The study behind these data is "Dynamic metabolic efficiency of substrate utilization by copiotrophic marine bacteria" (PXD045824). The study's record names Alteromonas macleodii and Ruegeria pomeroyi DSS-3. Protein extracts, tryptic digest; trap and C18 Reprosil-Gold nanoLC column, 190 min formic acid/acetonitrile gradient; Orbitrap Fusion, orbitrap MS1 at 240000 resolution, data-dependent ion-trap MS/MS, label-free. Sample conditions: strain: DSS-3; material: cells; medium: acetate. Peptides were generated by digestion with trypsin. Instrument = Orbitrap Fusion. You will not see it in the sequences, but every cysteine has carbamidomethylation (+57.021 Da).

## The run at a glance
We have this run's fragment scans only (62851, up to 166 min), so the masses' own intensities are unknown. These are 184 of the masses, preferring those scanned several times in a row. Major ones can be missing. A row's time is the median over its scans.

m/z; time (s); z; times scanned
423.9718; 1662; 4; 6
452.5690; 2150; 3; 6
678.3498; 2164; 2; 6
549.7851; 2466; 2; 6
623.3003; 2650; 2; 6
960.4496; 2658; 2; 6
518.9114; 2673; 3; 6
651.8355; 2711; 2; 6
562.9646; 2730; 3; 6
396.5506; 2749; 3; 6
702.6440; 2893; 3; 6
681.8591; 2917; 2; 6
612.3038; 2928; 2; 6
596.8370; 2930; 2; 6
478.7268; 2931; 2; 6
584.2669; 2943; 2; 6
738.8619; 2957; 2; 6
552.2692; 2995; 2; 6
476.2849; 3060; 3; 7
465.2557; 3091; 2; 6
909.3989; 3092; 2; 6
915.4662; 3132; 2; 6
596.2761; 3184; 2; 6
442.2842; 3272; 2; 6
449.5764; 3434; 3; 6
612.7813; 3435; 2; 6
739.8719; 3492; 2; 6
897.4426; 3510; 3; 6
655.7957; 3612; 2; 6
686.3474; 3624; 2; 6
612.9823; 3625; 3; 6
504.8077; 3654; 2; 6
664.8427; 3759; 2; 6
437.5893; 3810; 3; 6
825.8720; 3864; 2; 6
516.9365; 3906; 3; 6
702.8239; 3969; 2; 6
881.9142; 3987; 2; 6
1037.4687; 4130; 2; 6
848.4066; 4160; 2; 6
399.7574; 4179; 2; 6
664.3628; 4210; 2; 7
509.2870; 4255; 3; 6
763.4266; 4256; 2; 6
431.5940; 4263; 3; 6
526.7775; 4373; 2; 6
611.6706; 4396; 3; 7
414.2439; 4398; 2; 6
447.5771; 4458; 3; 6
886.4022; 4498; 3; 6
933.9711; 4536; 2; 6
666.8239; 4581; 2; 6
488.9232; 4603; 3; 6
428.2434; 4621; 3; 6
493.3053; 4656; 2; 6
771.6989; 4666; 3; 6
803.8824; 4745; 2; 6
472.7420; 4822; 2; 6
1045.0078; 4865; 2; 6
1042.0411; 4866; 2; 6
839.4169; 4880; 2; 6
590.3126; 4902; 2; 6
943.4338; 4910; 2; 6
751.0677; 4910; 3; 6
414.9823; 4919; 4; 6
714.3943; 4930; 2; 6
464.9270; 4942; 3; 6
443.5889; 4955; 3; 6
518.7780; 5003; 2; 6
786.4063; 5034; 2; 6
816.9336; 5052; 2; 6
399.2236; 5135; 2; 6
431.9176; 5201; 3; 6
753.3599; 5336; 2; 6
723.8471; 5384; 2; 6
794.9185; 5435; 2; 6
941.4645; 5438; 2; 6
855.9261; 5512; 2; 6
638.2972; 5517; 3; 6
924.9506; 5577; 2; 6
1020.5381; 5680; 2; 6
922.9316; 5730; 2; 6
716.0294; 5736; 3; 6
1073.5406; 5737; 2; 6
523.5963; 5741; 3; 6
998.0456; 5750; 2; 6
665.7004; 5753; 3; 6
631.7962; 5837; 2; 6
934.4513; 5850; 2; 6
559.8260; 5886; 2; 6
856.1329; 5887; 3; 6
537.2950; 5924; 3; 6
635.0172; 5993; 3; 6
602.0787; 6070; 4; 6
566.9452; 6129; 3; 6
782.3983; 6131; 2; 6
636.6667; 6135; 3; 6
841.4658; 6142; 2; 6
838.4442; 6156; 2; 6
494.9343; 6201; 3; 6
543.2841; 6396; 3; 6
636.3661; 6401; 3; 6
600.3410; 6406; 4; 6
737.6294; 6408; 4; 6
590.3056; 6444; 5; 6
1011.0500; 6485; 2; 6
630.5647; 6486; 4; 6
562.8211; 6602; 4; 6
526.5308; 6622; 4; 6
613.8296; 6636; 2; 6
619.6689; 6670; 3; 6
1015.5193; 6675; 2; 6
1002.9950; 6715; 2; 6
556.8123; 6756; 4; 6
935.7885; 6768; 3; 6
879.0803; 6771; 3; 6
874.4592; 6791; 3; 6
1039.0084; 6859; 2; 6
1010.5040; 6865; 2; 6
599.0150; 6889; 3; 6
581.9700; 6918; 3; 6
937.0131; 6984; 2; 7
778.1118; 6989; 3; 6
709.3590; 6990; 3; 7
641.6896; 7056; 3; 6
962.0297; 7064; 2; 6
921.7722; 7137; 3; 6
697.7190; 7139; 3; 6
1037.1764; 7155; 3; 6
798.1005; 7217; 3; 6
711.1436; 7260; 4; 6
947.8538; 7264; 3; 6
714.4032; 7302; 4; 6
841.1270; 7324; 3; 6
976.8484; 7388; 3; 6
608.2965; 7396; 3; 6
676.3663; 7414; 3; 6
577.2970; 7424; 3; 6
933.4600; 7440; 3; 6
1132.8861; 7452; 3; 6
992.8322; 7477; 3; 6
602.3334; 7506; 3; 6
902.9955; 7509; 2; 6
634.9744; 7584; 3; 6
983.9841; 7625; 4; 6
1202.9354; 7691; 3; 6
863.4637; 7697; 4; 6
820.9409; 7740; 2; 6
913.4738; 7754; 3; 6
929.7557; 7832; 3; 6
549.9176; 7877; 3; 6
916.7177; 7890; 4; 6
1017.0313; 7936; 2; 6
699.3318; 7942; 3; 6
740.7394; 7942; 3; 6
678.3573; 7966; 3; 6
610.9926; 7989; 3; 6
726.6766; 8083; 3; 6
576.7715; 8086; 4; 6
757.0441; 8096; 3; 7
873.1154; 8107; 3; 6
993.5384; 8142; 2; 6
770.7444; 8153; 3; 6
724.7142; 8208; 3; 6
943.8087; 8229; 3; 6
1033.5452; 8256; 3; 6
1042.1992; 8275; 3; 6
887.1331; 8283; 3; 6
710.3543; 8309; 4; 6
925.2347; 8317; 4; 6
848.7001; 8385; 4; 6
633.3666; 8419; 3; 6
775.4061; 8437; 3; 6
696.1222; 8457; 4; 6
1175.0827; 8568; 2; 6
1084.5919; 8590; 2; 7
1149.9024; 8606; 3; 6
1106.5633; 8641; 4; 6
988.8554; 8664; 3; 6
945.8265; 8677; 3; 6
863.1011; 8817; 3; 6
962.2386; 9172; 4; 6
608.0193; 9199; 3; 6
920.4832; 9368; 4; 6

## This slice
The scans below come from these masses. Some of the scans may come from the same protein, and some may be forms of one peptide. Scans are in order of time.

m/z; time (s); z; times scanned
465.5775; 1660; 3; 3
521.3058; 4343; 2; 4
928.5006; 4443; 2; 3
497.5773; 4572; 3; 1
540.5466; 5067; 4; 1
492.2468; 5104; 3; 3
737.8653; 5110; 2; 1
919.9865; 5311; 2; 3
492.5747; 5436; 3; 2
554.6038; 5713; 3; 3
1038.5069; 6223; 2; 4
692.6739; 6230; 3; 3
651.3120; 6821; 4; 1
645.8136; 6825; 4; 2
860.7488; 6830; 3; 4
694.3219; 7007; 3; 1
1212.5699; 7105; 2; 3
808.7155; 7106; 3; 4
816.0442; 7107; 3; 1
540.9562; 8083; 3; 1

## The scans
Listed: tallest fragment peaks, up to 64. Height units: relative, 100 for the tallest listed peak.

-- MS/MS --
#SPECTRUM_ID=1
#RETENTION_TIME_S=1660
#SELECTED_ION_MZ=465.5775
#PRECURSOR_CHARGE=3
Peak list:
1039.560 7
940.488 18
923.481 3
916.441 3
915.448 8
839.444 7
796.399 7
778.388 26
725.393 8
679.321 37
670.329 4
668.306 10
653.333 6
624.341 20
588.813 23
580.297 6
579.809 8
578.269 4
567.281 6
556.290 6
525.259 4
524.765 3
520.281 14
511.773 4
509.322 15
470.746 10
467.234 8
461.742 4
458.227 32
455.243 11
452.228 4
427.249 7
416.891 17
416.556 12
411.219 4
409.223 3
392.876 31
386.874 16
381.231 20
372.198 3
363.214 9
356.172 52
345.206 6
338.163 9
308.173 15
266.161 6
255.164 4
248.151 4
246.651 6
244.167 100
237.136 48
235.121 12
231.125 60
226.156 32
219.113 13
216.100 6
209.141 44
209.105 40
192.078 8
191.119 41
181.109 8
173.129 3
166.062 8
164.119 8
Sequence: FAHVTNTDKHPK
Conf.: confident
Fragment matches: [(181.109, "internal AH-CO"), (191.119, "y_3²⁺"), (209.105, "internal AH"), (209.141, "internal HV-CO"), (216.100, "internal TN"), (219.113, "b_2"), (226.156, "y_2-H2O"), (235.121, "internal HP"), (237.136, "internal HV"), (244.167, "y_2"), (246.651, "y_4-NH3²⁺"), (255.164, "y_4²⁺"), (266.161, "internal KH"), (308.173, "internal AHV"), (338.163, "b_3-H2O"), (356.172, "b_3"), (363.214, "y_3-H2O"), (381.231, "y_3"), (392.876, "y_10³⁺"), (409.223, "internal AHVT"), (411.219, "y_7-H2O²⁺"), (416.556, "y_11³⁺"), (416.891, "y_11³⁺ iso1"), (427.249, "a_4"), (452.228, "internal HVTN"), (455.243, "b_4"), (461.742, "y_8-H2O²⁺"), (470.746, "y_8²⁺"), (509.322, "y_4"), (511.773, "y_9-NH3²⁺"), (520.281, "y_9²⁺"), (556.290, "b_5"), (567.281, "b_10-H2O²⁺"), (579.809, "y_10-H2O²⁺"), (580.297, "y_10-NH3²⁺"), (588.813, "y_10²⁺"), (624.341, "y_5"), (670.329, "b_6"), (725.393, "y_6"), (839.444, "y_7"), (940.488, "y_8"), (1039.560, "y_9")]

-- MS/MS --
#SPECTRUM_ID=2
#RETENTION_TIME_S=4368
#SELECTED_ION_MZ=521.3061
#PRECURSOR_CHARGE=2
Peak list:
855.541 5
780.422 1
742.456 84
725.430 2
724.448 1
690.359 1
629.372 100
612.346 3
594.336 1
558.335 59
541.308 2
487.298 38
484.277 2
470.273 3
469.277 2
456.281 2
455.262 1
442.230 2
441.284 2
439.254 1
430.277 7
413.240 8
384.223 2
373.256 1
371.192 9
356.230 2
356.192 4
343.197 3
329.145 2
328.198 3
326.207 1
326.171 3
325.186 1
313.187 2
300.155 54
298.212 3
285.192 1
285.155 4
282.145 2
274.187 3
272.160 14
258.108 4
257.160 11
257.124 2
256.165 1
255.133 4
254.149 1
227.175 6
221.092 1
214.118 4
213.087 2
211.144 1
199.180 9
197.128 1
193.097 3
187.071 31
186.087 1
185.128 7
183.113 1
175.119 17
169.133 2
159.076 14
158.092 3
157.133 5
Sequence: DAILAAGGVVR
Conf.: confident
Fragment matches: [(157.133, "internal AI-CO"), (158.092, "y_1-NH3"), (159.076, "a_2"), (175.119, "y_1"), (185.128, "internal AI"), (186.087, "internal AGG"), (187.071, "b_2"), (199.180, "internal IL-CO"), (214.118, "internal GGV"), (227.175, "internal IL"), (256.165, "internal LAA"), (257.124, "internal AAGG"), (257.160, "y_2-NH3"), (272.160, "a_3"), (274.187, "y_2"), (282.145, "b_3-H2O"), (285.155, "internal AGGV"), (298.212, "internal AIL"), (300.155, "b_3"), (313.187, "internal LAAG"), (356.230, "y_3-NH3"), (373.256, "y_3"), (413.240, "b_4"), (430.277, "y_4"), (456.281, "a_5"), (470.273, "y_5-NH3"), (484.277, "b_5"), (487.298, "y_5"), (541.308, "y_6-NH3"), (558.335, "y_6"), (629.372, "y_7"), (725.430, "y_8-NH3"), (742.456, "y_8"), (855.541, "y_9")]

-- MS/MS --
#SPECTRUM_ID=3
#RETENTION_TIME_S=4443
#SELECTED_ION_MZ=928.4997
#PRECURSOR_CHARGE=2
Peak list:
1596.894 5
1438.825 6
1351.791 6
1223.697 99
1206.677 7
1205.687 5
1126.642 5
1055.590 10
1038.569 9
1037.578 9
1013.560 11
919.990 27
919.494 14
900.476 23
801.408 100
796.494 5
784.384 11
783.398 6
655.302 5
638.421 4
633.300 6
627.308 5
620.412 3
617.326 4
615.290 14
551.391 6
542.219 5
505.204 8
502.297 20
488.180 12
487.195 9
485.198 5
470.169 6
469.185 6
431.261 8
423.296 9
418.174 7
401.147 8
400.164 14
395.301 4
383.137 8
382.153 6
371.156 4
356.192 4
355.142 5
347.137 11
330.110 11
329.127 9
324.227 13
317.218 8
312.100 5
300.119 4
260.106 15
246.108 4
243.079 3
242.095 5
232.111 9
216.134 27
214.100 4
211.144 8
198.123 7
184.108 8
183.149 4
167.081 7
Sequence: QMSASKPLLVPSDANGLK
Conf.: confident
Fragment matches: [(183.149, "internal PL-CO"), (198.123, "internal SK-H2O"), (211.144, "internal PL"), (216.134, "internal SK"), (232.111, "a_2"), (242.095, "b_2-H2O"), (243.079, "b_2-NH3"), (246.108, "internal SAS"), (260.106, "b_2"), (300.119, "internal PSD"), (317.218, "y_3"), (324.227, "internal PLL"), (329.127, "b_3-H2O"), (330.110, "b_3-NH3"), (347.137, "b_3"), (356.192, "internal ANGL"), (371.156, "internal PSDA"), (400.164, "b_4-H2O"), (401.147, "b_4-NH3"), (418.174, "b_4"), (423.296, "internal PLLV"), (431.261, "y_4"), (485.198, "internal PSDAN"), (487.195, "b_5-H2O"), (488.180, "b_5-NH3"), (502.297, "y_5"), (505.204, "b_5"), (542.219, "internal PSDANG"), (615.290, "b_6-H2O"), (617.326, "y_6"), (633.300, "b_6"), (783.398, "y_8-H2O"), (784.384, "y_8-NH3"), (801.408, "y_8"), (900.476, "y_9"), (919.494, "precursor-H2O²⁺"), (919.990, "precursor-NH3²⁺"), (1013.560, "y_10"), (1037.578, "b_10-H2O"), (1038.569, "b_10-NH3"), (1055.590, "b_10"), (1126.642, "y_11"), (1205.687, "y_12-H2O"), (1206.677, "y_12-NH3"), (1223.697, "y_12"), (1351.791, "y_13"), (1438.825, "y_14"), (1596.894, "y_16")]

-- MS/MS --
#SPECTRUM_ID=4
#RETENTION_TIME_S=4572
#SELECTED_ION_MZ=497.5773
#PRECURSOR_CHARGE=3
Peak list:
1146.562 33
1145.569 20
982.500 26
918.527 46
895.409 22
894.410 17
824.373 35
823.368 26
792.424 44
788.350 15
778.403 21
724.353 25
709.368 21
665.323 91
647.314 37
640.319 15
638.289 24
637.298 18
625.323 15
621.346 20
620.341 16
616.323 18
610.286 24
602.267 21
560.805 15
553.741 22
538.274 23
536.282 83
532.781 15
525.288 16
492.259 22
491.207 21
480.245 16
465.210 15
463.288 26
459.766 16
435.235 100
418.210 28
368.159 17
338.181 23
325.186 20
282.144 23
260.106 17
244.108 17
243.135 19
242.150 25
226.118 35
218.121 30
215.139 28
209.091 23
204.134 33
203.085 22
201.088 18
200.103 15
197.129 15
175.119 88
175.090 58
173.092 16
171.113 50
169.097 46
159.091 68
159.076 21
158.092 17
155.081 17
Sequence: GLQGLAYWHNGM(ox)K
Conf.: probable
Fragment matches: [(159.091, "Imm-W"), (171.113, "b_2"), (282.144, "b_3-NH3"), (338.181, "b_4-H2O"), (465.210, "y_4"), (538.274, "y_5-CH4SO"), (602.267, "y_5"), (724.353, "y_6-CH4SO"), (788.350, "y_6")]
Apparently also in the isolation window: VNKYGFIETPYR (3+, m/z 496.26): y_1 175.119, y_3 435.235, y_4 536.282, y_5 665.323, b_6 709.368, y_8 982.500, y_9 1145.569

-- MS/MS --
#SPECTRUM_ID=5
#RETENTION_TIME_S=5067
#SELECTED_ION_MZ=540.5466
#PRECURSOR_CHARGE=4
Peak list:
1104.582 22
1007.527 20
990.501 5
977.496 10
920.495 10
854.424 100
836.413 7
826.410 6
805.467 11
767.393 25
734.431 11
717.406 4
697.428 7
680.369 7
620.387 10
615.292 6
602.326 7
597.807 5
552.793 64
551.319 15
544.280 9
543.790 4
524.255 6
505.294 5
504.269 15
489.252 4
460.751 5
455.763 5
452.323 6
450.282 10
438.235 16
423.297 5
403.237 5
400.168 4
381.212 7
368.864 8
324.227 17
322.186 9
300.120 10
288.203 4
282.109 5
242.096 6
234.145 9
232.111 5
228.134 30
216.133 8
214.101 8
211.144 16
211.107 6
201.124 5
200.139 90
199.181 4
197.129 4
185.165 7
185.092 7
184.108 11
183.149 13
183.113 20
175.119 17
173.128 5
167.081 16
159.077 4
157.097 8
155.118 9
Compared with scan 3, this peptide measures about 303.17 Da heavier. Moved by the same mass: scan 3's y_3 to 620.387 (y_5 here), y_4 to 734.431 (y_6 here), y_5 to 805.467 (y_7 here), y_6 to 920.495 (y_8 here), y_8 to 1104.582 (y_10 here).
Sequence: QMSASKPLLVPSDANGLKFR
Conf.: confident
Fragment matches: [(175.119, "y_1"), (232.111, "a_2"), (242.096, "b_2-H2O"), (282.109, "internal PSD-H2O"), (300.120, "internal PSD"), (322.186, "y_2"), (324.227, "internal PLL"), (368.864, "y_10³⁺"), (400.168, "b_4-H2O"), (403.237, "y_7²⁺"), (423.297, "internal PLLV"), (450.282, "y_3"), (452.323, "internal KPLL"), (460.751, "y_8²⁺"), (504.269, "y_9²⁺"), (543.790, "y_10-H2O²⁺"), (544.280, "y_10-NH3²⁺"), (552.793, "y_10²⁺"), (602.326, "y_11²⁺"), (615.292, "b_6-H2O"), (620.387, "y_5"), (717.406, "y_6-NH3"), (734.431, "y_6"), (805.467, "y_7"), (826.410, "b_8-NH3"), (920.495, "y_8"), (990.501, "y_9-NH3"), (1007.527, "y_9"), (1104.582, "y_10")]
Apparently also in the isolation window: NLSSELGFSK (2+, m/z 541.28): b_2 228.134, y_2 234.145, y_3 381.212, y_4 438.235, y_5 551.319, y_7 767.393, y_8 854.424

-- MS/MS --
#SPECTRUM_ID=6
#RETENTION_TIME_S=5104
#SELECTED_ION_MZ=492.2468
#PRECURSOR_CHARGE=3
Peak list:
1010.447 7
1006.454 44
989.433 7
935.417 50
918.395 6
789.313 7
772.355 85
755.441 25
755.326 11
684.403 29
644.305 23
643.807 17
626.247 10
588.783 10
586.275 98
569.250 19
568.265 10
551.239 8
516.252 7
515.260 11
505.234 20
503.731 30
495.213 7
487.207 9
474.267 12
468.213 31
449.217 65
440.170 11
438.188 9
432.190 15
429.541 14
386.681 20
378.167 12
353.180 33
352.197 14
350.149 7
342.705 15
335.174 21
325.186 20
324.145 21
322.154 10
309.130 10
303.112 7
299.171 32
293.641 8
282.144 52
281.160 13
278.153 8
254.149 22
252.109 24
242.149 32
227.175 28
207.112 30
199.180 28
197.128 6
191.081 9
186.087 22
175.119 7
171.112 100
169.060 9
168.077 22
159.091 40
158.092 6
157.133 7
Relative to scan 4, the neutral mass is about 15.99 Da lighter. Recurring here: that scan's b_2. Shifted by that mass: scan 4's y_4 to 449.217, y_5 to 586.275, y_6 to 772.355.
Sequence: GLQGLAYWHNGMK
Conf.: confident
Fragment matches: [(158.092, "internal QG-CO"), (159.091, "Imm-W"), (171.112, "b_2"), (186.087, "internal QG"), (242.149, "internal LQ"), (252.109, "internal HN"), (278.153, "y_2"), (281.160, "b_3-H2O"), (282.144, "b_3-NH3"), (293.641, "y_5²⁺"), (299.171, "b_3"), (303.112, "internal NGM"), (309.130, "internal HNG"), (322.154, "internal YW-CO"), (324.145, "internal WH"), (335.174, "y_3"), (350.149, "internal YW"), (378.167, "y_6-NH3²⁺"), (386.681, "y_6²⁺"), (432.190, "y_4-NH3"), (438.188, "internal WHN"), (440.170, "internal HNGM"), (449.217, "y_4"), (468.213, "y_7²⁺"), (487.207, "internal YWH"), (495.213, "y_8-NH3²⁺"), (503.731, "y_8²⁺"), (569.250, "y_5-NH3"), (586.275, "y_5"), (588.783, "y_10²⁺"), (644.305, "y_11-NH3²⁺"), (755.326, "y_6-NH3"), (772.355, "y_6"), (918.395, "y_7-NH3"), (935.417, "y_7"), (989.433, "y_8-NH3"), (1006.454, "y_8")]

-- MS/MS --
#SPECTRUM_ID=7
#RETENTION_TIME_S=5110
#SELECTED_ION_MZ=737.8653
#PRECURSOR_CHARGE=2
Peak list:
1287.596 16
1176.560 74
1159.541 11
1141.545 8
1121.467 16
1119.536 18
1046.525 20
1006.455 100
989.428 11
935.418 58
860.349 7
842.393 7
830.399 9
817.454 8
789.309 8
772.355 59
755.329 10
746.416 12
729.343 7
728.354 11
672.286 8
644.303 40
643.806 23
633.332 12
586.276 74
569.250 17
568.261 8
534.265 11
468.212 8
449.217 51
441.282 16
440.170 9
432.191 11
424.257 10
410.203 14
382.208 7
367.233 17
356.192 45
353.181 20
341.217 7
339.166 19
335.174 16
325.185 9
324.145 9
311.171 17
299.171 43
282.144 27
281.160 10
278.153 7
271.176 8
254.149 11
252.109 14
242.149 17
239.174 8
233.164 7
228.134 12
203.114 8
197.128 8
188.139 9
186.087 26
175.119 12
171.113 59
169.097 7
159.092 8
Same neutral mass as scan 6, at another charge and at about the same time. Recurring here: scan 6's y_2, y_3, y_4, y_5, y_6, y_7, y_7²⁺ and y_8.
Sequence: GLQGLAYWHNGMK
Conf.: confident
Fragment matches: [(159.092, "Imm-W"), (171.113, "b_2"), (186.087, "internal QG"), (242.149, "internal LQ"), (252.109, "internal HN"), (271.176, "a_3"), (278.153, "y_2"), (281.160, "b_3-H2O"), (282.144, "b_3-NH3"), (299.171, "b_3"), (324.145, "internal WH"), (335.174, "y_3"), (339.166, "b_4-NH3"), (356.192, "b_4"), (432.191, "y_4-NH3"), (440.170, "internal HNGM"), (449.217, "y_4"), (468.212, "y_7²⁺"), (569.250, "y_5-NH3"), (586.276, "y_5"), (644.303, "y_11-NH3²⁺"), (755.329, "y_6-NH3"), (772.355, "y_6"), (935.418, "y_7"), (989.428, "y_8-NH3"), (1006.455, "y_8"), (1119.536, "y_9"), (1159.541, "y_10-NH3"), (1176.560, "y_10"), (1287.596, "y_11-NH3")]
Apparently also in the isolation window: ETALQAGGGIPASDQALVNASSR (3+, m/z 738.37): y_1 175.119, y_5 534.265, y_6 633.332, b_8 728.354, y_7 746.416, y_8 817.454

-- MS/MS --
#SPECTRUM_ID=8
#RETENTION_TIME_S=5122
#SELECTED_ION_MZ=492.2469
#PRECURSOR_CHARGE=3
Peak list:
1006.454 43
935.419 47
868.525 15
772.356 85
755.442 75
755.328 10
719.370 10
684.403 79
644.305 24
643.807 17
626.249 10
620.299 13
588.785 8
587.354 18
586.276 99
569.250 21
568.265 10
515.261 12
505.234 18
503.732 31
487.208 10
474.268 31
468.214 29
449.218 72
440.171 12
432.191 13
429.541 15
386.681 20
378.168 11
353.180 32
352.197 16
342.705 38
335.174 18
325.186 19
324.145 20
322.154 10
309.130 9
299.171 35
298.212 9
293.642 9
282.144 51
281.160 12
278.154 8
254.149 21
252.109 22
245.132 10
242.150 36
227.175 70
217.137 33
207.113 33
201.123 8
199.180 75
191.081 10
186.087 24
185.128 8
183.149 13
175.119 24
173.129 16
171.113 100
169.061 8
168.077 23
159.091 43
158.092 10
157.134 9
The same precursor as scan 6 and at about the same time. The peaks in common include that scan's y_5²⁺, y_6, y_6²⁺, y_7, y_7²⁺, y_8, y_8²⁺ and y_10²⁺.
Sequence: GLQGLAYWHNGMK
Conf.: confident
Fragment matches: [(157.134, "internal LA-CO"), (158.092, "internal QG-CO"), (159.091, "Imm-W"), (171.113, "b_2"), (185.128, "internal LA"), (186.087, "internal QG"), (242.150, "internal LQ"), (252.109, "internal HN"), (278.154, "y_2"), (281.160, "b_3-H2O"), (282.144, "b_3-NH3"), (293.642, "y_5²⁺"), (299.171, "b_3"), (309.130, "internal HNG"), (324.145, "internal WH"), (335.174, "y_3"), (378.168, "y_6-NH3²⁺"), (386.681, "y_6²⁺"), (432.191, "y_4-NH3"), (440.171, "internal HNGM"), (449.218, "y_4"), (468.214, "y_7²⁺"), (487.208, "internal YWH"), (503.732, "y_8²⁺"), (569.250, "y_5-NH3"), (586.276, "y_5"), (588.785, "y_10²⁺"), (644.305, "y_11-NH3²⁺"), (755.328, "y_6-NH3"), (772.356, "y_6"), (935.419, "y_7"), (1006.454, "y_8")]

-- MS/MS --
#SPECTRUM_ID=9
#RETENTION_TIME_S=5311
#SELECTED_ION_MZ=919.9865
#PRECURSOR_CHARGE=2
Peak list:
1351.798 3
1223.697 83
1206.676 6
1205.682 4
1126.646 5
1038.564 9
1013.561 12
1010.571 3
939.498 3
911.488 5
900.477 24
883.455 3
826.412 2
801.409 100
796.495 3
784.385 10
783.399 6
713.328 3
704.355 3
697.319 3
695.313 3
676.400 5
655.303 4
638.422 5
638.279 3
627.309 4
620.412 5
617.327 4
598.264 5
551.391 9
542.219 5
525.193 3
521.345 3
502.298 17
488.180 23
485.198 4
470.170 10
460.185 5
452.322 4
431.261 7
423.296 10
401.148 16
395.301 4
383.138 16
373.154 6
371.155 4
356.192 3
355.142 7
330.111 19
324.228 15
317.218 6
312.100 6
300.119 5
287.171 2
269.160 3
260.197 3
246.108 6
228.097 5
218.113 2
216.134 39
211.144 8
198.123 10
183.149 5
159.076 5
Against scan 3, the neutral mass is about 17.03 Da lighter. Recurring here: scan 3's y_5, y_6, y_8, y_9, y_10, y_11, y_12 and y_13. Moved by the same mass: scan 3's b_3 to 330.111, b_4 to 401.148, b_5 to 488.180, b_10 to 1038.564.
Sequence: (pyro)-QMSASKPLLVPSDANGLK
Conf.: confident
Fragment matches: [(159.076, "internal SA"), (183.149, "internal PL-CO"), (198.123, "internal SK-H2O"), (211.144, "internal PL"), (216.134, "internal SK"), (228.097, "internal SAS-H2O"), (246.108, "internal SAS"), (260.197, "y_2"), (269.160, "internal ASK-H2O"), (287.171, "internal ASK"), (300.119, "internal PSD"), (312.100, "b_3-H2O"), (317.218, "y_3"), (324.228, "internal PLL"), (330.111, "b_3"), (356.192, "internal ANGL"), (371.155, "internal PSDA"), (373.154, "a_4"), (383.138, "b_4-H2O"), (401.148, "b_4"), (423.296, "internal PLLV"), (431.261, "y_4"), (452.322, "internal KPLL"), (460.185, "a_5"), (470.170, "b_5-H2O"), (485.198, "internal PSDAN"), (488.180, "b_5"), (502.298, "y_5"), (542.219, "internal PSDANG"), (598.264, "b_6-H2O"), (617.327, "y_6"), (676.400, "y_13²⁺"), (695.313, "b_7-H2O"), (704.355, "y_7"), (713.328, "b_7"), (783.399, "y_8-H2O"), (784.385, "y_8-NH3"), (801.409, "y_8"), (826.412, "b_8"), (883.455, "y_9-NH3"), (900.477, "y_9"), (939.498, "b_9"), (1010.571, "a_10"), (1013.561, "y_10"), (1038.564, "b_10"), (1126.646, "y_11"), (1205.682, "y_12-H2O"), (1206.676, "y_12-NH3"), (1223.697, "y_12"), (1351.798, "y_13")]

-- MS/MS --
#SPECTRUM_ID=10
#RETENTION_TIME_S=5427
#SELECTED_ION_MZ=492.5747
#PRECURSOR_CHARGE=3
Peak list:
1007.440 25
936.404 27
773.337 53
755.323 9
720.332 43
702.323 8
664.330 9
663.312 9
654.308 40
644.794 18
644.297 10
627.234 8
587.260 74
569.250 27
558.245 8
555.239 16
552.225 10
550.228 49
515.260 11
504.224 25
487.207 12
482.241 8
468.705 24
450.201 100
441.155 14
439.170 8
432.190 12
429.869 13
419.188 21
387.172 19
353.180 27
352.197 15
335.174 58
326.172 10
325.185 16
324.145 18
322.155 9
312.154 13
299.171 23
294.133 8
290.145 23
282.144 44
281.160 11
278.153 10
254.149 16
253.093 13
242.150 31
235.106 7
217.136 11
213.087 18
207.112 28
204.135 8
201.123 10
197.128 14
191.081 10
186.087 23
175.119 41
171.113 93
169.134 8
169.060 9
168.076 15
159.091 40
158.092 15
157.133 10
Against scan 8, the neutral mass is about 0.98 Da heavier. Shared peaks include that scan's b_2, b_3, y_2 and y_3. Moved by the same mass, divided by the ion's charge: that scan's y_4 to 450.201, y_5 to 587.260, y_5²⁺ to 294.133, y_6 to 773.337, y_6²⁺ to 387.172.
Sequence: GLQGLAYWHN(deam)GMK
Conf.: confident
Fragment matches: [(158.092, "internal QG-CO"), (159.091, "Imm-W"), (171.113, "b_2"), (186.087, "internal QG"), (207.112, "internal AY-CO"), (235.106, "internal AY"), (242.150, "internal LQ"), (253.093, "internal HN(deam)"), (278.153, "y_2"), (281.160, "b_3-H2O"), (282.144, "b_3-NH3"), (294.133, "y_5²⁺"), (299.171, "b_3"), (324.145, "internal WH"), (335.174, "y_3"), (387.172, "y_6²⁺"), (432.190, "y_4-H2O"), (439.170, "internal WHN(deam)"), (441.155, "internal HN(deam)GM"), (450.201, "y_4"), (468.705, "y_7²⁺"), (487.207, "internal YWH"), (504.224, "y_8²⁺"), (558.245, "internal AYWH"), (587.260, "y_5"), (644.794, "y_11-NH3²⁺"), (773.337, "y_6"), (936.404, "y_7"), (1007.440, "y_8")]

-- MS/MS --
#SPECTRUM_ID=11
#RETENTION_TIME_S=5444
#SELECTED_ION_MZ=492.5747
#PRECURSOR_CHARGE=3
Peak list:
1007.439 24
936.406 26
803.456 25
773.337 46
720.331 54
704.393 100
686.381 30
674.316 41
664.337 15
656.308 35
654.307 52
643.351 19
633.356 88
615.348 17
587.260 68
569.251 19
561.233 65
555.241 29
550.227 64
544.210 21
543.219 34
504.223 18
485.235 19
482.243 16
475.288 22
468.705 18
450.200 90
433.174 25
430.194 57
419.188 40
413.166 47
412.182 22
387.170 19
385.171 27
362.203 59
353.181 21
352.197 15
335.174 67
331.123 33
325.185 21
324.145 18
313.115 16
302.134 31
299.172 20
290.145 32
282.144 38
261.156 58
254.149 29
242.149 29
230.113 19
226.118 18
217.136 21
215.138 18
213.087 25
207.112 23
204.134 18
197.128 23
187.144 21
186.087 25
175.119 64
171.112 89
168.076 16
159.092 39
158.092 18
Same precursor as scan 10 and at about the same time. Recurring here: scan 10's y_4, y_5, y_6, y_6²⁺, y_7, y_7²⁺, y_8 and y_8²⁺.
Sequence: GLQGLAYWHN(deam)GMK
Conf.: confident
Fragment matches: [(159.092, "Imm-W"), (171.112, "b_2"), (242.149, "internal GLA"), (282.144, "b_3-NH3"), (299.172, "b_3"), (335.174, "y_3"), (387.170, "y_6²⁺"), (433.174, "y_4-NH3"), (450.200, "y_4"), (468.705, "y_7²⁺"), (504.223, "y_8²⁺"), (587.260, "y_5"), (773.337, "y_6"), (936.406, "y_7"), (1007.439, "y_8")]

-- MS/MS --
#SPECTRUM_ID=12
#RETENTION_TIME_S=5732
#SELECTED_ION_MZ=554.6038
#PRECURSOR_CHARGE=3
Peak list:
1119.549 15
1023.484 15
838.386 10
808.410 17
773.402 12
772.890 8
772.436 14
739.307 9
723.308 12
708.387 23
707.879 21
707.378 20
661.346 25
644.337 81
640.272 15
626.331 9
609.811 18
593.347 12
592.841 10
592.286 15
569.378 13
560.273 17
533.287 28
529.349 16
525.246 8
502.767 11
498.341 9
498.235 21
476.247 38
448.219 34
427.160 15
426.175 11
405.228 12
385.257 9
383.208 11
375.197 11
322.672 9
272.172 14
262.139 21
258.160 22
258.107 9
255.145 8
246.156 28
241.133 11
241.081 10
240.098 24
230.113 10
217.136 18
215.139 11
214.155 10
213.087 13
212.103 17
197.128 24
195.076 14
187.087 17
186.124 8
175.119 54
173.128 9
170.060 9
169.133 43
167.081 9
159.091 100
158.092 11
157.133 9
Sequence: QEWVDTMKPVWDK
Conf.: confident
Fragment matches: [(159.091, "Imm-W"), (230.113, "a_2"), (240.098, "b_2-H2O"), (241.081, "b_2-NH3"), (258.107, "b_2"), (262.139, "y_2"), (322.672, "y_5²⁺"), (383.208, "internal PVW"), (426.175, "b_3-H2O"), (427.160, "b_3-NH3"), (448.219, "y_3"), (498.235, "internal PVWD"), (502.767, "y_8²⁺"), (525.246, "b_4-H2O"), (560.273, "y_9²⁺"), (609.811, "y_10²⁺"), (626.331, "y_5-H2O"), (640.272, "b_5-H2O"), (644.337, "y_5"), (772.436, "y_6"), (1119.549, "y_9")]
Apparently also in the isolation window: SLNHMSSVFQQVMR (3+, m/z 555.27): y_1 175.119, y_3 405.228, y_4 533.287, y_5 661.346, y_6 808.410

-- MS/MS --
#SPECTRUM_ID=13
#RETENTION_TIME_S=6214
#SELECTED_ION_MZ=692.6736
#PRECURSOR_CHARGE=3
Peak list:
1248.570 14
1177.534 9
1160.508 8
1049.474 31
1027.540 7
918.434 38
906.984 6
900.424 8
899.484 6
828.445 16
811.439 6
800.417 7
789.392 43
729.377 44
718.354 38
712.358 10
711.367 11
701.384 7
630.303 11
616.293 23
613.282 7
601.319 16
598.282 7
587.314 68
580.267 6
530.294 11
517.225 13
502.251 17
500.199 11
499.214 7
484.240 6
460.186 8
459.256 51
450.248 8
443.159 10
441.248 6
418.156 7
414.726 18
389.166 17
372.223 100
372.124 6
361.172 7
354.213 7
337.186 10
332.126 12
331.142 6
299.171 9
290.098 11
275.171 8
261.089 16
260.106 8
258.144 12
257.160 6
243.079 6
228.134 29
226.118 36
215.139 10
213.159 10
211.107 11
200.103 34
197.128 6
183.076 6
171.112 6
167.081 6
Sequence: VQSSDVLVAQMEAMGASPQK
Conf.: confident
Fragment matches: [(171.112, "internal VA"), (200.103, "internal AQ"), (211.107, "b_2-NH3"), (213.159, "internal VL"), (226.118, "internal PQ"), (228.134, "b_2"), (243.079, "internal ME-H2O"), (257.160, "y_2-H2O"), (258.144, "y_2-NH3"), (260.106, "internal QM"), (261.089, "internal ME"), (275.171, "y_2"), (290.098, "internal SSD"), (299.171, "internal VAQ"), (331.142, "internal AQM"), (332.126, "internal MEA"), (354.213, "y_3-H2O"), (372.223, "y_3"), (389.166, "internal SSDV"), (418.156, "internal QSSD"), (441.248, "y_4-H2O"), (459.256, "y_4"), (460.186, "internal AQME"), (499.214, "b_5-H2O"), (500.199, "b_5-NH3"), (517.225, "b_5"), (530.294, "y_5"), (580.267, "y_11-H2O²⁺"), (587.314, "y_6"), (598.282, "b_6-H2O"), (616.293, "b_6"), (701.384, "a_7"), (711.367, "b_7-H2O"), (718.354, "y_7"), (729.377, "b_7"), (789.392, "y_8"), (828.445, "b_8"), (899.484, "b_9"), (900.424, "y_9-H2O"), (918.434, "y_9"), (1027.540, "b_10"), (1049.474, "y_10"), (1160.508, "y_11-NH3"), (1177.534, "y_11"), (1248.570, "y_12")]

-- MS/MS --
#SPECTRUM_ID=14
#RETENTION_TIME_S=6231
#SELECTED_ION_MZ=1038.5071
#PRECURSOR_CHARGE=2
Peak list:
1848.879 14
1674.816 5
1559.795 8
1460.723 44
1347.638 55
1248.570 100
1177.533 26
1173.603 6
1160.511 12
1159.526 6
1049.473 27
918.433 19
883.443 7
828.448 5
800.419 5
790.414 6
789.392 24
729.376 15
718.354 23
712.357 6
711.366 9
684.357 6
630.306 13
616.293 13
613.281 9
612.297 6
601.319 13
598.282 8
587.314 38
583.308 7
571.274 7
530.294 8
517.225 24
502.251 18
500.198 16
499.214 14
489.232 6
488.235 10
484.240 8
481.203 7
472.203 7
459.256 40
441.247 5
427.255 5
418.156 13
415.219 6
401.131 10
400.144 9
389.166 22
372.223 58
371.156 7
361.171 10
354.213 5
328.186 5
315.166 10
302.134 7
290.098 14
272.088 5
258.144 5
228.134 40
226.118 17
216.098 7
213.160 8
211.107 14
The same neutral mass as scan 13, in a different charge state and at about the same time. The peaks in common include scan 13's y_5, y_6, y_7, y_8, y_9, y_10, y_11 and y_12.
Sequence: VQSSDVLVAQMEAMGASPQK
Conf.: confident
Fragment matches: [(211.107, "b_2-NH3"), (213.160, "internal VL"), (216.098, "internal QS"), (226.118, "internal PQ"), (228.134, "b_2"), (258.144, "y_2-NH3"), (272.088, "internal SSD-H2O"), (290.098, "internal SSD"), (302.134, "internal SDV"), (315.166, "b_3"), (328.186, "internal DVL"), (354.213, "y_3-H2O"), (372.223, "y_3"), (389.166, "internal SSDV"), (415.219, "internal SDVL"), (418.156, "internal QSSD"), (427.255, "internal DVLV"), (441.247, "y_4-H2O"), (459.256, "y_4"), (489.232, "a_5"), (499.214, "b_5-H2O"), (500.198, "b_5-NH3"), (517.225, "b_5"), (530.294, "y_5"), (587.314, "y_6"), (598.282, "b_6-H2O"), (616.293, "b_6"), (711.366, "b_7-H2O"), (718.354, "y_7"), (729.376, "b_7"), (789.392, "y_8"), (828.448, "b_8"), (918.433, "y_9"), (1049.473, "y_10"), (1159.526, "y_11-H2O"), (1160.511, "y_11-NH3"), (1177.533, "y_11"), (1248.570, "y_12"), (1347.638, "y_13"), (1460.723, "y_14"), (1559.795, "y_15"), (1674.816, "y_16"), (1848.879, "y_18")]

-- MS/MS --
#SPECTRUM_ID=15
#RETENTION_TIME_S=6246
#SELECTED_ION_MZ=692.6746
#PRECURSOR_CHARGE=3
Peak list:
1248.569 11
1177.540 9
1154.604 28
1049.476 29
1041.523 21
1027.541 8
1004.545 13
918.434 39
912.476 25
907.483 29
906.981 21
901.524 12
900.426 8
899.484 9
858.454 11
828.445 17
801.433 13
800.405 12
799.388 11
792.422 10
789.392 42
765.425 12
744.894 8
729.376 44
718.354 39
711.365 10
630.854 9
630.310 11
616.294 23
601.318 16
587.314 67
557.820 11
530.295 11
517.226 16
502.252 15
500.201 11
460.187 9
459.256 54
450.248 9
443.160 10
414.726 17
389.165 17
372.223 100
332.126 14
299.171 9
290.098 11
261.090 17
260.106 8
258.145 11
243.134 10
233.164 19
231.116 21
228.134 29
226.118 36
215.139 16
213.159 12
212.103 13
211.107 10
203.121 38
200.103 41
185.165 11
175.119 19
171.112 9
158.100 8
Same neutral mass as scan 14, at another charge and at about the same time. The peaks in common include that scan's y_5, y_6, y_7, y_8, y_9, y_10, y_11 and y_12.
Sequence: VQSSDVLVAQMEAMGASPQK
Conf.: confident
Fragment matches: [(171.112, "internal VA"), (185.165, "internal VL-CO"), (200.103, "internal AQ"), (211.107, "b_2-NH3"), (213.159, "internal VL"), (226.118, "internal PQ"), (228.134, "b_2"), (258.145, "y_2-NH3"), (260.106, "internal QM"), (261.090, "internal ME"), (290.098, "internal SSD"), (299.171, "internal VAQ"), (332.126, "internal MEA"), (372.223, "y_3"), (389.165, "internal SSDV"), (459.256, "y_4"), (460.187, "internal AQME"), (500.201, "b_5-NH3"), (517.226, "b_5"), (530.295, "y_5"), (587.314, "y_6"), (616.294, "b_6"), (711.365, "b_7-H2O"), (718.354, "y_7"), (729.376, "b_7"), (789.392, "y_8"), (828.445, "b_8"), (899.484, "b_9"), (900.426, "y_9-H2O"), (918.434, "y_9"), (1027.541, "b_10"), (1049.476, "y_10"), (1177.540, "y_11"), (1248.569, "y_12")]

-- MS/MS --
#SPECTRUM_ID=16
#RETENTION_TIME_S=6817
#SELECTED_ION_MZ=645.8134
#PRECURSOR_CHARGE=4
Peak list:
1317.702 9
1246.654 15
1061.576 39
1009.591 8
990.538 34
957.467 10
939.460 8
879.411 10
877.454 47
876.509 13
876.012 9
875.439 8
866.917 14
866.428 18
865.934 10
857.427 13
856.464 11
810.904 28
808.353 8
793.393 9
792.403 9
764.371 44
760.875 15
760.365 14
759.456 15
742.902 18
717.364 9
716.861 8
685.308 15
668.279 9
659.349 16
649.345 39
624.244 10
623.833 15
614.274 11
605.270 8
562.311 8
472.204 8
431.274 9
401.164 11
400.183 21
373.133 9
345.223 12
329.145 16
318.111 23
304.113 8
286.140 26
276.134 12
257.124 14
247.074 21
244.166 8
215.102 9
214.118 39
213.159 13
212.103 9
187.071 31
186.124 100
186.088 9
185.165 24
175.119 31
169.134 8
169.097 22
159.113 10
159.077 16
Sequence: NVDAVDAFQTSDAGQALLDSMQKR
Conf.: confident
Fragment matches: [(159.077, "internal DA-CO"), (175.119, "y_1"), (186.088, "internal GQ"), (186.124, "a_2"), (187.071, "internal DA"), (214.118, "b_2"), (215.102, "internal VD"), (257.124, "internal AGQ"), (276.134, "internal FQ"), (286.140, "internal VDA"), (304.113, "internal TSD"), (329.145, "b_3"), (400.183, "b_4"), (401.164, "internal DAVD"), (431.274, "y_3"), (562.311, "y_4"), (614.274, "b_6"), (623.833, "y_11²⁺"), (649.345, "y_5"), (659.349, "y_12²⁺"), (685.308, "b_7"), (716.861, "y_13²⁺"), (717.364, "y_13²⁺ iso1"), (764.371, "y_6"), (810.904, "y_15²⁺"), (865.934, "y_16-H2O²⁺"), (866.428, "y_16-NH3²⁺"), (877.454, "y_7"), (939.460, "y_17-H2O²⁺"), (990.538, "y_8"), (1061.576, "y_9"), (1246.654, "y_11"), (1317.702, "y_12")]

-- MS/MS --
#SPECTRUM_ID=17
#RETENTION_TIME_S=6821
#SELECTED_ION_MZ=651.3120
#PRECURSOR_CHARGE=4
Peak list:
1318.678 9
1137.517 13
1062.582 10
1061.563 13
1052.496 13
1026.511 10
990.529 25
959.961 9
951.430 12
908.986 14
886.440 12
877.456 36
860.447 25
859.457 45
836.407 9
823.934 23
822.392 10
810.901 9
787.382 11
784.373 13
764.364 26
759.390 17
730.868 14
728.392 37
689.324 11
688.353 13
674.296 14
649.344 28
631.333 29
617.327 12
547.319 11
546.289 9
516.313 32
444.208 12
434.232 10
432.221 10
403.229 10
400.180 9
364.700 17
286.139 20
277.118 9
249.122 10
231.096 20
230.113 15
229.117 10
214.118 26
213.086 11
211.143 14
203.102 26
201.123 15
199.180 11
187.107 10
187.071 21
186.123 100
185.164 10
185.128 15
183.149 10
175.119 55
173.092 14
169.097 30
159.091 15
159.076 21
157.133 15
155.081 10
Sequence: NVDAVDAFQTSDAGQALLDSMQKR, carrying a sodium ion in place of a proton (+21.982 Da) at an undetermined site
Conf.: possible
Fragment matches: [(175.119, "y_1"), (186.123, "a_2"), (214.118, "b_2"), (286.139, "internal VDA"), (400.180, "b_4"), (631.333, "y_5-H2O"), (649.344, "y_5"), (764.364, "y_6"), (810.901, "y_15²⁺"), (859.457, "y_7-H2O"), (877.456, "y_7"), (990.529, "y_8"), (1052.496, "y_19²⁺"), (1061.563, "y_9")]

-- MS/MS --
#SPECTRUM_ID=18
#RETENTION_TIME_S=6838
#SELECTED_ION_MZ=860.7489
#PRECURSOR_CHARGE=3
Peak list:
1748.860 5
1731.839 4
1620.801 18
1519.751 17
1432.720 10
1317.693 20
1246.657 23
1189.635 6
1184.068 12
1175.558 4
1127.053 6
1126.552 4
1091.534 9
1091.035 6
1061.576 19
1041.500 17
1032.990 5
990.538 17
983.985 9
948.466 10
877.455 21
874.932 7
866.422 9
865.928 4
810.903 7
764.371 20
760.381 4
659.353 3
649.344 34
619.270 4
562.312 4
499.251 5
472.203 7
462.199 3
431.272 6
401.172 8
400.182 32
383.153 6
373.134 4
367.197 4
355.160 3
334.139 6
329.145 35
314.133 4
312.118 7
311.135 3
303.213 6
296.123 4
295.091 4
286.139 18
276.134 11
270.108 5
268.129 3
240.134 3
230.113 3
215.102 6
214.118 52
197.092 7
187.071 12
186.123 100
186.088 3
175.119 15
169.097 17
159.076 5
The same neutral mass as scan 16, at another charge and at about the same time. Recurring here: that scan's y_6, y_7, y_8, y_9, y_11, y_12, y_12²⁺ and y_15²⁺.
Sequence: NVDAVDAFQTSDAGQALLDSMQKR
Conf.: confident
Fragment matches: [(159.076, "internal DA-CO"), (175.119, "y_1"), (186.088, "internal GQ"), (186.123, "a_2"), (187.071, "internal DA"), (197.092, "b_2-NH3"), (214.118, "b_2"), (215.102, "internal VD"), (230.113, "internal QT"), (276.134, "internal FQ"), (286.139, "internal VDA"), (303.213, "y_2"), (311.135, "b_3-H2O"), (312.118, "b_3-NH3"), (329.145, "b_3"), (334.139, "internal DAF"), (383.153, "b_4-NH3"), (400.182, "b_4"), (431.272, "y_3"), (462.199, "internal DAFQ"), (499.251, "b_5"), (562.312, "y_4"), (649.344, "y_5"), (659.353, "y_12²⁺"), (760.381, "y_14²⁺"), (764.371, "y_6"), (810.903, "y_15²⁺"), (865.928, "y_16-H2O²⁺"), (866.422, "y_16-NH3²⁺"), (874.932, "y_16²⁺"), (877.455, "y_7"), (948.466, "y_17²⁺"), (983.985, "y_18²⁺"), (990.538, "y_8"), (1032.990, "y_19-NH3²⁺"), (1041.500, "y_19²⁺"), (1061.576, "y_9"), (1091.035, "y_20²⁺"), (1091.534, "y_20²⁺ iso1"), (1126.552, "y_21²⁺"), (1127.053, "y_21²⁺ iso1"), (1175.558, "y_22-NH3²⁺"), (1184.068, "y_22²⁺"), (1189.635, "y_10"), (1246.657, "y_11"), (1317.693, "y_12"), (1432.720, "y_13"), (1519.751, "y_14"), (1620.801, "y_15"), (1731.839, "y_16-NH3"), (1748.860, "y_16")]

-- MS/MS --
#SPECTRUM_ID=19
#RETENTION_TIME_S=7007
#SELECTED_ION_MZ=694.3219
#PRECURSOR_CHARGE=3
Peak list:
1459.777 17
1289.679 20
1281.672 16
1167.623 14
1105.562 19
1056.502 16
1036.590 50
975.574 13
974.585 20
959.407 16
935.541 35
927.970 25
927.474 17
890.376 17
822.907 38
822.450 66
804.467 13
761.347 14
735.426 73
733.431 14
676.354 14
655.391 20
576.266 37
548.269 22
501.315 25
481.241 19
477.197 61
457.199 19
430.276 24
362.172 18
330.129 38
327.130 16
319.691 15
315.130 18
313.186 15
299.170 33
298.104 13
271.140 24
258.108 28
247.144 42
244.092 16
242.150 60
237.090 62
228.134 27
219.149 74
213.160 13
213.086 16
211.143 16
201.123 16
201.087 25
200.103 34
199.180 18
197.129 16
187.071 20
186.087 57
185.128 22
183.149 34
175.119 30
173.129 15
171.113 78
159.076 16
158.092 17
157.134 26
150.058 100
Sequence: FVDDVGQESIDAAQAINASM
Conf.: probable
Fragment matches: [(150.058, "y_1"), (219.149, "a_2"), (237.090, "y_2"), (247.144, "b_2"), (258.108, "internal DAA"), (271.140, "internal AAQ"), (299.170, "internal AIN"), (313.186, "internal QAI"), (315.130, "internal GQE"), (330.129, "internal VDD"), (362.172, "b_3"), (477.197, "b_4"), (548.269, "a_5"), (576.266, "b_5"), (761.347, "b_7"), (959.407, "b_9-H2O")]

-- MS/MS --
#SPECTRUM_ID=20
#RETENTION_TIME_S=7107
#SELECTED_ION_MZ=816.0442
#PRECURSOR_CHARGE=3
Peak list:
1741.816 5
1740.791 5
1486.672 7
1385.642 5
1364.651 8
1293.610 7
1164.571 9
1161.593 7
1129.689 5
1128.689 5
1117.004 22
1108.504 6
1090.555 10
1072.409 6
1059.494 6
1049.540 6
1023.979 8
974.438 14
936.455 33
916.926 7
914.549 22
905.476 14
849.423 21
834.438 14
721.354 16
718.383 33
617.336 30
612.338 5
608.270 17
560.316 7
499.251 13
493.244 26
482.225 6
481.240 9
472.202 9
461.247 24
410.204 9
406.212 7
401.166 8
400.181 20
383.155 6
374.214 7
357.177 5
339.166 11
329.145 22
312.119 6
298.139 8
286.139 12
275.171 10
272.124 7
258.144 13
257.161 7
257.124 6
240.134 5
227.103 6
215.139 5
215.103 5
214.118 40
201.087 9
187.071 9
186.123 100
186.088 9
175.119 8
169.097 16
Compared with scan 16, the neutral mass is about 134.11 Da lighter. The peaks in common include that scan's b_2, b_3 and b_4.
Sequence: NVDAVDAFQTSDAGQALLDSMQK plus a sodium ion in place of a proton (+21.982 Da), site not determined
Conf.: probable
Fragment matches: [(186.088, "internal GQ"), (186.123, "a_2"), (187.071, "internal DA"), (214.118, "b_2"), (215.103, "internal VD"), (257.124, "internal AGQ"), (257.161, "y_2-H2O"), (258.144, "y_2-NH3"), (275.171, "y_2"), (286.139, "internal VDA"), (312.119, "b_3-NH3"), (329.145, "b_3"), (357.177, "internal AVDA"), (383.155, "b_4-NH3"), (400.181, "b_4"), (401.166, "internal DAVD"), (406.212, "y_3"), (481.240, "b_5-H2O"), (482.225, "b_5-NH3"), (493.244, "y_4"), (499.251, "b_5"), (608.270, "y_5"), (721.354, "y_6"), (834.438, "y_7"), (905.476, "y_8"), (916.926, "y_17²⁺"), (974.438, "y_18²⁺"), (1023.979, "y_19²⁺"), (1059.494, "y_20²⁺"), (1090.555, "y_10"), (1117.004, "y_21²⁺"), (1161.593, "y_11"), (1385.642, "y_13"), (1486.672, "y_14")]

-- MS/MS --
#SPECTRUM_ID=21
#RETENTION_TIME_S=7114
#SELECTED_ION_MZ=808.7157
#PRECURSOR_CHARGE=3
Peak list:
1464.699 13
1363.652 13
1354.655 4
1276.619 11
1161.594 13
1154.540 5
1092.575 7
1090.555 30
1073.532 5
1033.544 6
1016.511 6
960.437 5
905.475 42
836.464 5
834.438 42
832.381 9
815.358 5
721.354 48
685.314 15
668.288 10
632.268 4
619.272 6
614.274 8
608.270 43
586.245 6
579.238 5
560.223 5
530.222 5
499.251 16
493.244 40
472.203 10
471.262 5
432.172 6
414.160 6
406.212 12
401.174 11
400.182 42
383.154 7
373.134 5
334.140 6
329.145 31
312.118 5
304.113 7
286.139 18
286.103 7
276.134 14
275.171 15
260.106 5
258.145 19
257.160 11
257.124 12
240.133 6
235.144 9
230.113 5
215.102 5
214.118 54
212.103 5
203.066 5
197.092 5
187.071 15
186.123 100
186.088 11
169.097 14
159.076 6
Against scan 20, this peptide measures about 21.99 Da lighter. Recurring here: scan 20's y_3, y_4, y_5, y_6, y_7, y_8, y_10 and y_11. Moved by the same mass: scan 20's y_13 to 1363.652, y_14 to 1464.699.
Sequence: NVDAVDAFQTSDAGQALLDSMQK
Conf.: confident
Fragment matches: [(159.076, "internal DA-CO"), (186.088, "internal GQ"), (186.123, "a_2"), (187.071, "internal DA"), (197.092, "b_2-NH3"), (203.066, "internal SD"), (212.103, "internal QT-H2O"), (214.118, "b_2"), (215.102, "internal VD"), (230.113, "internal QT"), (257.124, "internal AGQ"), (257.160, "y_2-H2O"), (258.145, "y_2-NH3"), (260.106, "internal MQ"), (275.171, "y_2"), (276.134, "internal FQ"), (286.103, "internal TSD-H2O"), (286.139, "internal VDA"), (304.113, "internal TSD"), (312.118, "b_3-NH3"), (329.145, "b_3"), (334.140, "internal DAF"), (383.154, "b_4-NH3"), (400.182, "b_4"), (406.212, "y_3"), (432.172, "internal QTSD"), (493.244, "y_4"), (499.251, "b_5"), (608.270, "y_5"), (614.274, "b_6"), (668.288, "b_7-NH3"), (685.314, "b_7"), (721.354, "y_6"), (815.358, "b_8-NH3"), (832.381, "b_8"), (834.438, "y_7"), (905.475, "y_8"), (960.437, "b_9"), (1016.511, "y_9-NH3"), (1073.532, "y_10-NH3"), (1090.555, "y_10"), (1161.594, "y_11"), (1276.619, "y_12"), (1363.652, "y_13"), (1464.699, "y_14")]

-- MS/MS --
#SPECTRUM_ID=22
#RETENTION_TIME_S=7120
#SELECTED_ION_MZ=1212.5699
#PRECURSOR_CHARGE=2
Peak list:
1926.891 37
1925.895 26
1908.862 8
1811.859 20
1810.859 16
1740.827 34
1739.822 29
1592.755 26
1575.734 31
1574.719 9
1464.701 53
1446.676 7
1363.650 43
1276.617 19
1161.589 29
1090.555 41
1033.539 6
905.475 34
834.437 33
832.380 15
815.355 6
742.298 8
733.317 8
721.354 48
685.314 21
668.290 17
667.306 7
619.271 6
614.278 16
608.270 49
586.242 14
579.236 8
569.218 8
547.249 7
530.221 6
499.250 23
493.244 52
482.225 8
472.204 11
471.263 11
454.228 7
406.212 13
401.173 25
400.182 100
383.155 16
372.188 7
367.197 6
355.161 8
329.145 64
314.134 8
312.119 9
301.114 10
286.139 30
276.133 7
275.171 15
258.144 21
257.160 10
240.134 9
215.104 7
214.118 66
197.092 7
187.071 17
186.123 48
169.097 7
Same neutral mass as scan 21, at another charge and at about the same time. The peaks in common include scan 21's y_6, y_7, y_8, y_10, y_11, y_12, y_13 and y_14.
Sequence: NVDAVDAFQTSDAGQALLDSMQK
Conf.: confident
Fragment matches: [(186.123, "a_2"), (187.071, "internal DA"), (197.092, "b_2-NH3"), (214.118, "b_2"), (215.104, "internal VD"), (257.160, "y_2-H2O"), (258.144, "y_2-NH3"), (275.171, "y_2"), (276.133, "internal FQ"), (286.139, "internal VDA"), (312.119, "b_3-NH3"), (329.145, "b_3"), (372.188, "a_4"), (383.155, "b_4-NH3"), (400.182, "b_4"), (406.212, "y_3"), (482.225, "b_5-NH3"), (493.244, "y_4"), (499.250, "b_5"), (608.270, "y_5"), (614.278, "b_6"), (667.306, "b_7-H2O"), (668.290, "b_7-NH3"), (685.314, "b_7"), (721.354, "y_6"), (815.355, "b_8-NH3"), (832.380, "b_8"), (834.437, "y_7"), (905.475, "y_8"), (1033.539, "y_9"), (1090.555, "y_10"), (1161.589, "y_11"), (1276.617, "y_12"), (1363.650, "y_13"), (1446.676, "y_14-H2O"), (1464.701, "y_14"), (1575.734, "y_15-NH3"), (1592.755, "y_15"), (1739.822, "y_16"), (1740.827, "y_16 iso1"), (1810.859, "y_17"), (1811.859, "y_17 iso1"), (1908.862, "y_18-NH3"), (1925.895, "y_18"), (1926.891, "y_18 iso1")]

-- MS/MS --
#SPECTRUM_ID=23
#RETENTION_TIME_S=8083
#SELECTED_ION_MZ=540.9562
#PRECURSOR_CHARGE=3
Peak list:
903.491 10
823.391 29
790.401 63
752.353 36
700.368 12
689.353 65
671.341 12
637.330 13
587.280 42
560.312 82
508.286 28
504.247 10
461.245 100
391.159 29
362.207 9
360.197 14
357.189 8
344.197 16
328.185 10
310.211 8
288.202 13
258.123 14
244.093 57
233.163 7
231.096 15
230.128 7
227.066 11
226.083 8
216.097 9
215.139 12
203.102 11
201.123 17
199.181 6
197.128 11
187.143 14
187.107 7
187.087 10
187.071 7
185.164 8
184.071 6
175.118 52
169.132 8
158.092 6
Sequence: DQFLTILTEVTNAR
Conf.: confident
Fragment matches: [(158.092, "y_1-NH3"), (175.118, "y_1"), (187.143, "internal LT-CO"), (197.128, "internal LT-H2O"), (201.123, "internal VT"), (203.102, "internal TE-CO"), (215.139, "internal LT"), (216.097, "a_2"), (226.083, "b_2-H2O"), (227.066, "b_2-NH3"), (231.096, "internal TE"), (244.093, "b_2"), (344.197, "internal FLT-H2O"), (360.197, "y_3"), (362.207, "internal FLT"), (391.159, "b_3"), (461.245, "y_4"), (504.247, "b_4"), (560.312, "y_5"), (587.280, "b_5-H2O"), (671.341, "y_6-H2O"), (689.353, "y_6"), (700.368, "b_6-H2O"), (790.401, "y_7"), (903.491, "y_8")]

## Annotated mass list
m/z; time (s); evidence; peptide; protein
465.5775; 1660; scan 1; FAHVTNTDKHPK; TRAP transporter solute receptor, DctP family (Q5LQ68)
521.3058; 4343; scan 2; DAILAAGGVVR; TRAP transporter solute receptor, DctP family (Q5LQ68)
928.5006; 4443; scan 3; QMSASKPLLVPSDANGLK; TRAP transporter solute receptor, DctP family (Q5LQ68)
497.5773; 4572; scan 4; GLQGLAYWHNGM(ox)K; TRAP transporter solute receptor, DctP family (Q5LQ68)
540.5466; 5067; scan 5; QMSASKPLLVPSDANGLKFR; TRAP transporter solute receptor, DctP family (Q5LQ68)
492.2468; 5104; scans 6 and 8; GLQGLAYWHNGMK; TRAP transporter solute receptor, DctP family (Q5LQ68)
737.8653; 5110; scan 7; GLQGLAYWHNGMK; TRAP transporter solute receptor, DctP family (Q5LQ68)
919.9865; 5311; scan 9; (pyro)-QMSASKPLLVPSDANGLK; TRAP transporter solute receptor, DctP family (Q5LQ68)
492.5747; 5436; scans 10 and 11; GLQGLAYWHN(deam)GMK; TRAP transporter solute receptor, DctP family (Q5LQ68)
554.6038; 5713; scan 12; QEWVDTMKPVWDK; TRAP transporter solute receptor, DctP family (Q5LQ68)
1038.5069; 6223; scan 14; VQSSDVLVAQMEAMGASPQK; TRAP transporter solute receptor, DctP family (Q5LQ68)
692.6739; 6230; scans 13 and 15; VQSSDVLVAQMEAMGASPQK; TRAP transporter solute receptor, DctP family (Q5LQ68)
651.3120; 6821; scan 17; NVDAVDAFQTSDAGQALLDSMQKR + a sodium ion in place of a proton (+21.982 Da) (site open) (only a guess); TRAP transporter solute receptor, DctP family (Q5LQ68), if the peptide is right
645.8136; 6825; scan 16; NVDAVDAFQTSDAGQALLDSMQKR; TRAP transporter solute receptor, DctP family (Q5LQ68)
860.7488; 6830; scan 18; NVDAVDAFQTSDAGQALLDSMQKR; TRAP transporter solute receptor, DctP family (Q5LQ68)
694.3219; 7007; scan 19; FVDDVGQESIDAAQAINASM; TRAP transporter solute receptor, DctP family (Q5LQ68)
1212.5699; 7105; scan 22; NVDAVDAFQTSDAGQALLDSMQK; TRAP transporter solute receptor, DctP family (Q5LQ68)
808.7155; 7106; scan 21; NVDAVDAFQTSDAGQALLDSMQK; TRAP transporter solute receptor, DctP family (Q5LQ68)
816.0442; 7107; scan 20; NVDAVDAFQTSDAGQALLDSMQK with a sodium ion in place of a proton (+21.982 Da); the site is not settled; TRAP transporter solute receptor, DctP family (Q5LQ68)
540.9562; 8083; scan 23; DQFLTILTEVTNAR; TRAP transporter solute receptor, DctP family (Q5LQ68)

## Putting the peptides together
- Scans 1, 2, 3, 4, 5, 6, 7, 8, 9, 10, 11, 12, 13, 14, 15, 16, 18, 19, 20, 21, 22 and 23: 11 peptides of TRAP transporter solute receptor, DctP family (SPO2628, Q5LQ68). These scans cover residues 33-44, 116-192, 257-270, 283-293 and 301-333 of its 333 residues. Scan 17 may belong here too.